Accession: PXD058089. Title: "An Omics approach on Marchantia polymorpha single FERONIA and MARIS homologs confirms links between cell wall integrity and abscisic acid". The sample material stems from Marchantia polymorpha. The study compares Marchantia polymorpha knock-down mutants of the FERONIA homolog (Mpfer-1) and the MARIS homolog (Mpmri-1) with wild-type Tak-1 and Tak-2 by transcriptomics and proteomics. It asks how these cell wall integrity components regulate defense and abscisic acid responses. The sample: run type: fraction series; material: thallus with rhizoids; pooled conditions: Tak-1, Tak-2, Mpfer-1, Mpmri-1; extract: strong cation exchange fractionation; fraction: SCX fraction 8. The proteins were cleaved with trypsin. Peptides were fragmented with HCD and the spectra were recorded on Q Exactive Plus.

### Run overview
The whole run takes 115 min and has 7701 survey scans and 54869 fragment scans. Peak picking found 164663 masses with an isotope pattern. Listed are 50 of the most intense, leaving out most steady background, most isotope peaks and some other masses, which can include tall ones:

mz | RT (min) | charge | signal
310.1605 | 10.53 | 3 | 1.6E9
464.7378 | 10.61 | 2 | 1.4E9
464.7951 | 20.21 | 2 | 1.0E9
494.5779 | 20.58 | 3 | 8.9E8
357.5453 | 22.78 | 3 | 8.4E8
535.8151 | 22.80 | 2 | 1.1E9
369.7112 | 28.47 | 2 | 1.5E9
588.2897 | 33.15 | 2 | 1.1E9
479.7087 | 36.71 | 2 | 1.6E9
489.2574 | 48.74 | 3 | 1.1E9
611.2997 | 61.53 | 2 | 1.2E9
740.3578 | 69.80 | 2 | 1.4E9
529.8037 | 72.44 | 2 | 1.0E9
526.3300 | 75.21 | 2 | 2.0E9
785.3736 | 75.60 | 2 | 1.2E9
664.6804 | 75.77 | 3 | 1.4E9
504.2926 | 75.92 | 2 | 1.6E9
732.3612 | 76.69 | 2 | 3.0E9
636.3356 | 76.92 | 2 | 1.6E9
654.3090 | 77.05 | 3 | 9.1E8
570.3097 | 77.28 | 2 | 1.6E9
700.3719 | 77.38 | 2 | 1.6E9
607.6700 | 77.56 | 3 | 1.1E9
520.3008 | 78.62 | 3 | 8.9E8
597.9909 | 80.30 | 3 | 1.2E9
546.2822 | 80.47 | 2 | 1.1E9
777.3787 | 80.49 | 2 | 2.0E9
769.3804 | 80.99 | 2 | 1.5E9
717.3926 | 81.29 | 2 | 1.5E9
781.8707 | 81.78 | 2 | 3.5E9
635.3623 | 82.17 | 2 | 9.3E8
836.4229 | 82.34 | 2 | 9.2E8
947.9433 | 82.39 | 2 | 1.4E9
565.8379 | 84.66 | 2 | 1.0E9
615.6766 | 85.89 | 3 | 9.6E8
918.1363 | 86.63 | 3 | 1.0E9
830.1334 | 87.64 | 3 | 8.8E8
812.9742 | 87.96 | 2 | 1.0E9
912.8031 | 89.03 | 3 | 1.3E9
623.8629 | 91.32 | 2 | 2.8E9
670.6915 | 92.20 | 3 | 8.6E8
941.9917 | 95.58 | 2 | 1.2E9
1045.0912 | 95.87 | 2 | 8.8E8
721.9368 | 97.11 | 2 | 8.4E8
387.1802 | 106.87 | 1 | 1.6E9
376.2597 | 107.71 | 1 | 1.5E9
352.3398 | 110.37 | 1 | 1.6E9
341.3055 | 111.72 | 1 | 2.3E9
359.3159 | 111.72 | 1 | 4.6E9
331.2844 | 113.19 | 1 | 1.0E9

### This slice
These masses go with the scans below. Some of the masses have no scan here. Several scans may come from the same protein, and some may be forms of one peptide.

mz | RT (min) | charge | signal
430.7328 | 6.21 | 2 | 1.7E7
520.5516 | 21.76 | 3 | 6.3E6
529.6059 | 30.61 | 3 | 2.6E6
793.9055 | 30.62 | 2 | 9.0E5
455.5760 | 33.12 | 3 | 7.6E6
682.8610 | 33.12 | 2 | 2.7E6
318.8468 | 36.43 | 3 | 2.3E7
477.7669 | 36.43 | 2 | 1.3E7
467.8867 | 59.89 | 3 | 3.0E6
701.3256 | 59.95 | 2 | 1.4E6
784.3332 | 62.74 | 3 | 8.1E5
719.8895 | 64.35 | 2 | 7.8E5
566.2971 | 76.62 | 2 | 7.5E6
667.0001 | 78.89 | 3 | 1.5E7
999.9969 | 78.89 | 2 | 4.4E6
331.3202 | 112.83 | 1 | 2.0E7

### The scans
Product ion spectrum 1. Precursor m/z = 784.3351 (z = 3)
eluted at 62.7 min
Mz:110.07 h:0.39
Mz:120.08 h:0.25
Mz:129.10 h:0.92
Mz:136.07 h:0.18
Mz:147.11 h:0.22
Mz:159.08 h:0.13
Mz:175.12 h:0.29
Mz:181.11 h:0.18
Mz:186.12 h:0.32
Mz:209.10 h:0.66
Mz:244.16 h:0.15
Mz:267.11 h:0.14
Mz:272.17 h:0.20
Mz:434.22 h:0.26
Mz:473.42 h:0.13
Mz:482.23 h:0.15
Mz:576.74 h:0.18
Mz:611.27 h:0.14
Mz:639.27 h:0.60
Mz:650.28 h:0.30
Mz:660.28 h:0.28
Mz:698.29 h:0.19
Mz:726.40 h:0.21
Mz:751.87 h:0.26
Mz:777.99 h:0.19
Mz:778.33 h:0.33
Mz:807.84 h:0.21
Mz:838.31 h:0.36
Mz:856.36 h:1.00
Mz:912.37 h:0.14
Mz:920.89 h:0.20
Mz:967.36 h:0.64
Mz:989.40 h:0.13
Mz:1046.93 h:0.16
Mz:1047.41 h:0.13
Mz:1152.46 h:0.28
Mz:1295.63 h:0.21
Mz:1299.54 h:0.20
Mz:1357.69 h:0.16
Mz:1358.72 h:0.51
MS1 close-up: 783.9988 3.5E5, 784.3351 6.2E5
Fragment matches: {"175.12": "y1", "434.22": "y3", "838.31": "y6", "967.36": "y7", "1152.46": "y9", "576.74": "y9(2+)", "1299.54": "y10", "650.28": "y10(2+)", "807.84": "y12(2+)", "856.36": "y13(2+)", "920.89": "y14(2+)", "989.40": "y15(2+)", "1046.93": "y16(2+)", "698.29": "y16(3+)", "159.08": "b2", "639.27": "b6", "209.10": "y3-NH3(2+)", "660.28": "y5-H2O", "912.37": "y14-NH3(2+)", "611.27": "a6", "777.99": "precursor-H2O(3+)", "778.33": "precursor-NH3(3+)", "186.12": "int GK", "267.11": "int HE", "110.07": "imm H", "120.08": "imm F"}
Best match: GTVDHEPWEFGKEC[Carbamidomethyl]EDVC[Carbamidomethyl]R isolated at M+1
Certainty: 99%

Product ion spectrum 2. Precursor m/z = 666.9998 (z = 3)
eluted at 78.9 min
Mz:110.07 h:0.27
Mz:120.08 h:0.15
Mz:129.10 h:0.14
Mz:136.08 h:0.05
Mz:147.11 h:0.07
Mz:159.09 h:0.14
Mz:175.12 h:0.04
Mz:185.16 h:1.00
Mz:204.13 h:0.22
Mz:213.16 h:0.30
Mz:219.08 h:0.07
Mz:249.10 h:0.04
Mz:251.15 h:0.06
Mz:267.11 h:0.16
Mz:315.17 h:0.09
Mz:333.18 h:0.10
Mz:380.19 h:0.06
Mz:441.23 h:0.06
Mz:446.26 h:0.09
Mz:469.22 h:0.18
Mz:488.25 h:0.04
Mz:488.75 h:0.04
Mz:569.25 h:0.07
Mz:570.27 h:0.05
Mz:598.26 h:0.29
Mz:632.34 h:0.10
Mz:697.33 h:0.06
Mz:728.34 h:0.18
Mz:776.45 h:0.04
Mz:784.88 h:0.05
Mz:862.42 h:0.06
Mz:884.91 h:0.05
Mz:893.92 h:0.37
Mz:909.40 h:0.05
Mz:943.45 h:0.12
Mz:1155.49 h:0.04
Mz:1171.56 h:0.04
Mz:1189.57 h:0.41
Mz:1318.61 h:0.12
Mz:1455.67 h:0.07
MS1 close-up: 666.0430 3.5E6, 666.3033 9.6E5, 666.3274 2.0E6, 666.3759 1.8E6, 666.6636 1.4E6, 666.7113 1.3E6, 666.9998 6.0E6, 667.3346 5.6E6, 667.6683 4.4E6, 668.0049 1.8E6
Fragment matches: {"147.11": "y1", "204.13": "y2", "333.18": "y3", "446.26": "y4", "632.34": "y5", "862.42": "y7", "1189.57": "y10", "1318.61": "y11", "1455.67": "y12", "728.34": "y12(2+)", "784.88": "y13(2+)", "893.92": "y15(2+)", "943.45": "y16(2+)", "213.16": "b2", "129.10": "y1-H2O", "315.17": "y3-H2O", "1171.56": "y10-H2O", "884.91": "y15-H2O(2+)", "185.16": "a2", "219.08": "int SM", "249.10": "int HE-H2O", "251.15": "int IH", "267.11": "int HE", "380.19": "int IHE", "469.22": "int SMIH", "110.07": "imm H", "159.09": "imm W"}
Best match: IVSMIHEPTETEWLEGK
Certainty: 99%

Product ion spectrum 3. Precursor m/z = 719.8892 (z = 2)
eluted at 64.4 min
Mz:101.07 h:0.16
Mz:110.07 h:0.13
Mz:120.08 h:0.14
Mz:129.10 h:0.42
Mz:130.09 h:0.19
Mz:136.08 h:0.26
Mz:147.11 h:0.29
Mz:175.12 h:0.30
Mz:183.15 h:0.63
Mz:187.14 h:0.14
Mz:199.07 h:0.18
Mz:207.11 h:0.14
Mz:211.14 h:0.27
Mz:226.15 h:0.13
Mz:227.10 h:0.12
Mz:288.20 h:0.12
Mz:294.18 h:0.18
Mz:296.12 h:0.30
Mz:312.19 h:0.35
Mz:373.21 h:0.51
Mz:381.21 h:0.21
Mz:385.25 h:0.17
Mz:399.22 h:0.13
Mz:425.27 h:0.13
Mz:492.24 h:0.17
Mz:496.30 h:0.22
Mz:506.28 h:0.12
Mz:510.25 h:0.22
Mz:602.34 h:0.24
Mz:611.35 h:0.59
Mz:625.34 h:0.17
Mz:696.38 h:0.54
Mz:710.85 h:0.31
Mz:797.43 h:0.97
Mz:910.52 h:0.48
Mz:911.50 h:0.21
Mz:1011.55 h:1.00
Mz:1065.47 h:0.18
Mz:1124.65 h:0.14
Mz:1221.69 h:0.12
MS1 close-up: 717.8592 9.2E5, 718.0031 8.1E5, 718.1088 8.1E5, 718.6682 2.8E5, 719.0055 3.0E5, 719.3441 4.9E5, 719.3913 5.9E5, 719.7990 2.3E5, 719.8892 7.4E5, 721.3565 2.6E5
Fragment matches: {"175.12": "y1", "288.20": "y2", "425.27": "y3", "496.30": "y4", "625.34": "y5", "696.38": "y6", "797.43": "y7", "910.52": "y8", "1011.55": "y9", "506.28": "y9(2+)", "1124.65": "y10", "1221.69": "y11", "611.35": "y11(2+)", "602.34": "y11-H2O(2+)", "199.07": "b2-H2O", "296.12": "b3-H2O", "510.25": "b5-H2O", "183.15": "int PI-CO", "211.14": "int PI", "294.18": "int PIT-H2O", "312.19": "int PIT", "399.22": "int SPIT", "110.07": "imm H"}
Best match: ESPITLTAEAHIR isolated at M+1
Certainty: 99%

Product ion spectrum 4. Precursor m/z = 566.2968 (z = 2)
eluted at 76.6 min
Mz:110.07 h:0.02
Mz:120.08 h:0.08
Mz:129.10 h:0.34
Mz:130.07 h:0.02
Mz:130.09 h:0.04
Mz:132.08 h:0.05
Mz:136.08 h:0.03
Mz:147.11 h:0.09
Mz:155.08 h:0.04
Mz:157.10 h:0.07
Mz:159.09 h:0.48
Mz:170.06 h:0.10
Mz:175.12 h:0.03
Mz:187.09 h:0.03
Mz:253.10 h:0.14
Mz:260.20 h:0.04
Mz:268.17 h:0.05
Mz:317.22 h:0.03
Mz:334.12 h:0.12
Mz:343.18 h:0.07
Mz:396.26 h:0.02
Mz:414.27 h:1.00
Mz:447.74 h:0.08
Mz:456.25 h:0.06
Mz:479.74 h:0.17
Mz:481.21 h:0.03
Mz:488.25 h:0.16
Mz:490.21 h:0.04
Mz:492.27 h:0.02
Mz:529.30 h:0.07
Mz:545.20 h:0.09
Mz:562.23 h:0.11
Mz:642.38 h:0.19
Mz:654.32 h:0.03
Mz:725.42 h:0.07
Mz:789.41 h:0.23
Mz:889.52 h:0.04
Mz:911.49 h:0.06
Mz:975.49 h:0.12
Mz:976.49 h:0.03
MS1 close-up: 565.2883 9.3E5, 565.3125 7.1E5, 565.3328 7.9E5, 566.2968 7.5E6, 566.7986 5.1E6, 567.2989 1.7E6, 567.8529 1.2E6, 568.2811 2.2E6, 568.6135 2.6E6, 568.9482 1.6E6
Fragment matches: {"147.11": "y1", "260.20": "y2", "317.22": "y3", "414.27": "y4", "529.30": "y5", "642.38": "y6", "789.41": "y7", "975.49": "y8", "488.25": "y8(2+)", "157.10": "b2", "343.18": "b3", "490.21": "b4", "130.09": "y1-NH3", "396.26": "y4-H2O", "725.42": "y7-CH4SO", "911.49": "y8-CH4SO", "456.25": "y8-CH4SO(2+)", "479.74": "y8-NH3(2+)", "654.32": "b6-CH4SO", "129.10": "a2", "155.08": "int PG", "268.17": "int PGI", "334.12": "int WM[Oxidation]", "562.23": "int WM[Oxidation]LD", "159.09": "imm W"}
Best match: GVWM[Oxidation]LDPGIK
Certainty: 99%

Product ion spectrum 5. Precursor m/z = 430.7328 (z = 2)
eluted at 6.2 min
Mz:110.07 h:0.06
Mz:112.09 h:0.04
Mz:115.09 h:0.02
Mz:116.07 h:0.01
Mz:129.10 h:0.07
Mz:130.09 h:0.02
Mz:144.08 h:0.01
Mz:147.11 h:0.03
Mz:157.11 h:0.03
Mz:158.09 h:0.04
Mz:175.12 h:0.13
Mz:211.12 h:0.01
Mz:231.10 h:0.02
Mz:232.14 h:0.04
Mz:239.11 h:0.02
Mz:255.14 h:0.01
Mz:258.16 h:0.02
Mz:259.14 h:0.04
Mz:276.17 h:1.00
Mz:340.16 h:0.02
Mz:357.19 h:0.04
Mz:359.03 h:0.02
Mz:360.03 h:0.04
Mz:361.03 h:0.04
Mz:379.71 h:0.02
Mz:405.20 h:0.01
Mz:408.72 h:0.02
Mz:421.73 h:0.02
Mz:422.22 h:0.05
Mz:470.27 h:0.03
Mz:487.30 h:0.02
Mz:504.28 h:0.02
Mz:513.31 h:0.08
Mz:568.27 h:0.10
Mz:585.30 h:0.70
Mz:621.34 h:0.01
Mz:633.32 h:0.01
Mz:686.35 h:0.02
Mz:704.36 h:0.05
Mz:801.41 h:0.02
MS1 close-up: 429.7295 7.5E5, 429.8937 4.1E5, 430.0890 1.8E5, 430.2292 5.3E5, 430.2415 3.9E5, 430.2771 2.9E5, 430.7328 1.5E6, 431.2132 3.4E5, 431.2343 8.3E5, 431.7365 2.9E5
Fragment matches: {"175.12": "y1", "276.17": "y2", "504.28": "y4", "633.32": "y5", "704.36": "y6", "357.19": "b3", "470.27": "b4", "585.30": "b5", "686.35": "b6", "157.11": "y1-H2O", "158.09": "y1-NH3", "258.16": "y2-H2O", "259.14": "y2-NH3", "211.12": "b2-NH3", "340.16": "b3-NH3", "568.27": "b5-NH3", "421.73": "precursor-H2O(2+)", "422.22": "precursor-NH3(2+)", "112.09": "imm R-NH3"}
Best match: RAEIDTR
Certainty: 99%

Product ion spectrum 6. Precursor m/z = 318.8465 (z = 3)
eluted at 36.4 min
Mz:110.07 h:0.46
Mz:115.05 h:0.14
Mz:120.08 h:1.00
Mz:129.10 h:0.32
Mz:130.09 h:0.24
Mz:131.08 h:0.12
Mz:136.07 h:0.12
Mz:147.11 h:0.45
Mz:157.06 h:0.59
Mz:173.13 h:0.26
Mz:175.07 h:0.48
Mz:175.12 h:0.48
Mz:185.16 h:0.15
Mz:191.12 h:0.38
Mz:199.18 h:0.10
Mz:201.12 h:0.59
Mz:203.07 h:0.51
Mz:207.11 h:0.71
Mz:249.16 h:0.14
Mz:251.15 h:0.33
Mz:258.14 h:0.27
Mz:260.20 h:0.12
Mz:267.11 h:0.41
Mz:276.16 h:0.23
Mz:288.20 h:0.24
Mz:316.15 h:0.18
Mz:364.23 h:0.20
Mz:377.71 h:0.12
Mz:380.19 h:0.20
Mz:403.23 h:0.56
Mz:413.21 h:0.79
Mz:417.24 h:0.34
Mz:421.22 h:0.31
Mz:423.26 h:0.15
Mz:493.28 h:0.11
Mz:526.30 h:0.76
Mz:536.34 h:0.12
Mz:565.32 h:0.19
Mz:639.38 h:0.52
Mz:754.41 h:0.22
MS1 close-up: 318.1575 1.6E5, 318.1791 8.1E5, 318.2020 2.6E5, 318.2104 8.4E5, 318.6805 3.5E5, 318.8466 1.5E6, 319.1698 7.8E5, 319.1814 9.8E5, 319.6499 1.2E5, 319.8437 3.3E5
Fragment matches: {"147.11": "y1", "276.16": "y2", "413.21": "y3", "207.11": "y3(2+)", "526.30": "y4", "639.38": "y5", "754.41": "y6", "377.71": "y6(2+)", "421.22": "y7(2+)", "201.12": "b2", "316.15": "b3", "129.10": "y1-H2O", "130.09": "y1-NH3", "258.14": "y2-H2O", "173.13": "a2", "175.07": "int SD-CO", "203.07": "int SD", "251.15": "int LH", "267.11": "int HE", "364.23": "int LLH", "380.19": "int LHE", "493.28": "int LLHE", "110.07": "imm H"}
Best match: LSDLLHEK
Certainty: 99%

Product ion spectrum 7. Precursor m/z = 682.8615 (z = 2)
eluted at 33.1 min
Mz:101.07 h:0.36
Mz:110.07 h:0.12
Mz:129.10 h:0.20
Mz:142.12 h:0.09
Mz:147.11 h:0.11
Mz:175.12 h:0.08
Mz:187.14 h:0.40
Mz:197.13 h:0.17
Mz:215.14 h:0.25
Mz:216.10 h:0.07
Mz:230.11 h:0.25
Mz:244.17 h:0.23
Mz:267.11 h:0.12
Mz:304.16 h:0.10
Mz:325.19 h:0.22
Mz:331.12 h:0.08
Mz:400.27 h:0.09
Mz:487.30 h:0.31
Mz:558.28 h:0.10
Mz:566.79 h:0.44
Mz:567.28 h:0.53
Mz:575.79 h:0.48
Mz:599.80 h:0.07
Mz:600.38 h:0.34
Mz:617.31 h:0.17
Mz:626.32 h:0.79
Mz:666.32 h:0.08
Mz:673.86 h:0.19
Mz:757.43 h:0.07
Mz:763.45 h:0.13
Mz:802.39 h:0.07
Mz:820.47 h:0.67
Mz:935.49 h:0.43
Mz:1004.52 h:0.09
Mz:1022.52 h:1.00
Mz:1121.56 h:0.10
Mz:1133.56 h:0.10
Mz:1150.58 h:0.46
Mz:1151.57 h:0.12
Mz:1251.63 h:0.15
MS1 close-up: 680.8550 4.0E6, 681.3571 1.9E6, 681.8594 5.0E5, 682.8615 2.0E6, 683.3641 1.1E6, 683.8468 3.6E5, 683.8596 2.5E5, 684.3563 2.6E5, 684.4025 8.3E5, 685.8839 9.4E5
Fragment matches: {"147.11": "y1", "244.17": "y2", "400.27": "y3", "487.30": "y4", "600.38": "y5", "763.45": "y6", "820.47": "y7", "935.49": "y8", "1022.52": "y9", "1150.58": "y10", "575.79": "y10(2+)", "1251.63": "y11", "626.32": "y11(2+)", "215.14": "b2", "1121.56": "b10", "129.10": "y1-H2O", "1004.52": "y9-H2O", "1133.56": "y10-NH3", "566.79": "y10-H2O(2+)", "567.28": "y10-NH3(2+)", "617.31": "y11-H2O(2+)", "197.13": "b2-H2O", "325.19": "b3-H2O", "187.14": "a2", "673.86": "precursor-H2O(2+)", "216.10": "int QS", "230.11": "int TQ", "331.12": "int QSD", "101.07": "imm Q"}
Best match: ITQSDGYLSRPK
Certainty: 99%

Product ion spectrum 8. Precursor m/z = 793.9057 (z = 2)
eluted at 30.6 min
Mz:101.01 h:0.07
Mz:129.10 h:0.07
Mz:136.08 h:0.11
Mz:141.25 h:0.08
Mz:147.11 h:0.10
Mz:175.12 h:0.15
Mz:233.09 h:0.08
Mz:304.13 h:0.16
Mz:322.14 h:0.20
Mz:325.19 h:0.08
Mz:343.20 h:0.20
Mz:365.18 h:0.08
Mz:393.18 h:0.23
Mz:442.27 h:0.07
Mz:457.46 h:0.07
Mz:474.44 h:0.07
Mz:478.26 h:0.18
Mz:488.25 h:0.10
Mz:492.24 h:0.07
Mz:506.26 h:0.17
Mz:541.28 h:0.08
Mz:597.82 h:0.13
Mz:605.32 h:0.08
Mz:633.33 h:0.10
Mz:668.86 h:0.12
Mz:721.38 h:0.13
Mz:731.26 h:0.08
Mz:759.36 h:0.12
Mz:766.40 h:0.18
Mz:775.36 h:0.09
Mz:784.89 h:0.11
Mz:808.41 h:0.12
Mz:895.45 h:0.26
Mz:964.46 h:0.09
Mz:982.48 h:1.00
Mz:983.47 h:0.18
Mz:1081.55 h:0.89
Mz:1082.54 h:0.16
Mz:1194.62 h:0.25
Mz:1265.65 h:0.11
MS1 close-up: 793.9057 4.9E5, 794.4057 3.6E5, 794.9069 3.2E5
Fragment matches: {"147.11": "y1", "721.38": "y8", "808.41": "y9", "895.45": "y10", "982.48": "y11", "1081.55": "y12", "541.28": "y12(2+)", "1194.62": "y13", "597.82": "y13(2+)", "1265.65": "y14", "633.33": "y14(2+)", "668.86": "y15(2+)", "322.14": "b3", "393.18": "b4", "506.26": "b5", "605.32": "b6", "129.10": "y1-H2O", "964.46": "y11-H2O", "233.09": "b2-H2O", "304.13": "b3-H2O", "488.25": "b5-H2O", "365.18": "a4", "478.26": "a5", "784.89": "precursor-H2O(2+)", "343.20": "int SAAL", "136.08": "imm Y"}
Best match: YSAALVSSSTGGSSGKK
Certainty: 99%

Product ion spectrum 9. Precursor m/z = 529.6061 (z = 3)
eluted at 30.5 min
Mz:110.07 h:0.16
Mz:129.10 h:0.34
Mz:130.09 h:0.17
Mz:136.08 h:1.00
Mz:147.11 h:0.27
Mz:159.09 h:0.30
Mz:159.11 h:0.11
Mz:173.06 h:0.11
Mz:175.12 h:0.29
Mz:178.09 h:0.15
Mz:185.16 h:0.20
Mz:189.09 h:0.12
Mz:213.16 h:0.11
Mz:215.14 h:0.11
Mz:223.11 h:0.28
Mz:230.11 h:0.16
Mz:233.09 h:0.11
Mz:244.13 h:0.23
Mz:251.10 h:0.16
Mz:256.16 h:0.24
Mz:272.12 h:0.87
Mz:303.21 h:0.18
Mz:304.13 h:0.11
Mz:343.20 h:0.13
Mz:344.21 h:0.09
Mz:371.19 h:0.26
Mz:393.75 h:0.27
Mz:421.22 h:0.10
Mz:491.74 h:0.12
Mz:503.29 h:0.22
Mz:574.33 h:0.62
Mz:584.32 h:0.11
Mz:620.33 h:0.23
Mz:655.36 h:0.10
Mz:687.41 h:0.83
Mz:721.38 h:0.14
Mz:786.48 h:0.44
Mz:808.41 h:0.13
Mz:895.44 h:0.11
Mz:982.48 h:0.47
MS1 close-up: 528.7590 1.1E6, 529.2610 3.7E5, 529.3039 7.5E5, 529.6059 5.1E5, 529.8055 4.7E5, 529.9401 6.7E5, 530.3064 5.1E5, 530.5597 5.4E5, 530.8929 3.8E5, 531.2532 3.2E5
The same neutral mass as scan 8, at another charge and at about the same time. The peaks in common include that scan's y1, y8, y9, y10 and y11.
Fragment matches: {"147.11": "y1", "620.33": "y7", "721.38": "y8", "808.41": "y9", "895.44": "y10", "982.48": "y11", "491.74": "y11(2+)", "251.10": "b2", "129.10": "y1-H2O", "130.09": "y1-NH3", "233.09": "b2-H2O", "304.13": "b3-H2O", "223.11": "a2", "230.11": "int SAA", "256.16": "int AAL", "343.20": "int SAAL", "136.08": "imm Y"}
Best match: YSAALVSSSTGGSSGKK
Certainty: 90%

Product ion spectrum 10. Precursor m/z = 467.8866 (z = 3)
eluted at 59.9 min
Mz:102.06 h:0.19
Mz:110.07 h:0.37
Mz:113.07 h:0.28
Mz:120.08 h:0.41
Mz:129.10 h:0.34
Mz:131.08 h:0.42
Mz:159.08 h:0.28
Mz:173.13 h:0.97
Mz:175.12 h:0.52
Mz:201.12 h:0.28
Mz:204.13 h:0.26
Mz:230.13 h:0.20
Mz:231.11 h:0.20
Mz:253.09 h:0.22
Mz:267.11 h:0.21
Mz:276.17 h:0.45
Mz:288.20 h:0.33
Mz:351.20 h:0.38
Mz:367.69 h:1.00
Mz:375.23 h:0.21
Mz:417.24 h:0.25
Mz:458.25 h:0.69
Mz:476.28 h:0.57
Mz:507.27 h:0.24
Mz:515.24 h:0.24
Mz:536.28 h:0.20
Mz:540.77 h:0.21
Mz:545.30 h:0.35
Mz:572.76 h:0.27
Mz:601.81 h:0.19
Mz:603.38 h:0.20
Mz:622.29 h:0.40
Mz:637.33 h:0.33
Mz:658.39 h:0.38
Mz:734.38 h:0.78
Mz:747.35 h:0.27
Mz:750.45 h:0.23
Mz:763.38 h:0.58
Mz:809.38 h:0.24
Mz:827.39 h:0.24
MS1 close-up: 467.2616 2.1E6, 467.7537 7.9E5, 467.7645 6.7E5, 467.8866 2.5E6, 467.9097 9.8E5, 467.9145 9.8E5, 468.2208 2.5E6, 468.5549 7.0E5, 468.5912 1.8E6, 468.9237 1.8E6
Fragment matches: {"204.13": "y2", "351.20": "y3", "763.38": "y6", "515.24": "y8(2+)", "572.76": "y9(2+)", "622.29": "y10(2+)", "159.08": "b2", "129.10": "y1-H2O", "131.08": "a2", "102.06": "imm E", "110.07": "imm H", "120.08": "imm F"}
Best match: GTVDHEPWEFGK
Certainty: 99%

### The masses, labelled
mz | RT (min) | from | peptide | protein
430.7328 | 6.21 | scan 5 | RAEIDTR | Glycoside hydrolase family 31 N-terminal domain-containing protein (A0AAF6BR72)
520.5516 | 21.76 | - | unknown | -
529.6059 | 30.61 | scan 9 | YSAALVSSSTGGSSGKK | Glycoside hydrolase family 31 N-terminal domain-containing protein (A0AAF6BR72)
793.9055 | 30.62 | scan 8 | YSAALVSSSTGGSSGKK | Glycoside hydrolase family 31 N-terminal domain-containing protein (A0AAF6BR72)
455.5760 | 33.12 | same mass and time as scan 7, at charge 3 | ITQSDGYLSRPK | Glycoside hydrolase family 31 N-terminal domain-containing protein (A0AAF6BR72)
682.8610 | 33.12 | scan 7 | ITQSDGYLSRPK | Glycoside hydrolase family 31 N-terminal domain-containing protein (A0AAF6BR72)
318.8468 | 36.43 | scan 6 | LSDLLHEK | Glycoside hydrolase family 31 N-terminal domain-containing protein (A0AAF6BR72)
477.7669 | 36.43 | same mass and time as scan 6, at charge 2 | LSDLLHEK | Glycoside hydrolase family 31 N-terminal domain-containing protein (A0AAF6BR72)
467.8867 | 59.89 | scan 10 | GTVDHEPWEFGK | Glycoside hydrolase family 31 N-terminal domain-containing protein (A0AAF6BR72)
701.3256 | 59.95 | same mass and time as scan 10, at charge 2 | GTVDHEPWEFGK | Glycoside hydrolase family 31 N-terminal domain-containing protein (A0AAF6BR72)
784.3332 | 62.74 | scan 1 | GTVDHEPWEFGKEC[Carbamidomethyl]EDVC[Carbamidomethyl]R isolated at M+1 | Glycoside hydrolase family 31 N-terminal domain-containing protein (A0AAF6BR72)
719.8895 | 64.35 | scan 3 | ESPITLTAEAHIR isolated at M+1 | Glycoside hydrolase family 31 N-terminal domain-containing protein (A0AAF6BR72)
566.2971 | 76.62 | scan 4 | GVWM[Oxidation]LDPGIK | Glycoside hydrolase family 31 N-terminal domain-containing protein (A0AAF6BR72)
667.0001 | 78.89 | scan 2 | IVSMIHEPTETEWLEGK | Glycoside hydrolase family 31 N-terminal domain-containing protein (A0AAF6BR72)
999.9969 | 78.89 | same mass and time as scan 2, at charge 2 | IVSMIHEPTETEWLEGK | Glycoside hydrolase family 31 N-terminal domain-containing protein (A0AAF6BR72)
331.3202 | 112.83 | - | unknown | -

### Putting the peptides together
- Scans 1, 2, 3, 4, 5, 6, 7, 8, 9 and 10: 9 peptides of Glycoside hydrolase family 31 N-terminal domain-containing protein (Mp_6g12330, A0AAF6BR72). These scans cover residues 146-158, 245-251, 355-362, 366-375, 585-603, 757-773, 778-789 and 883-899 of its 1102 residues.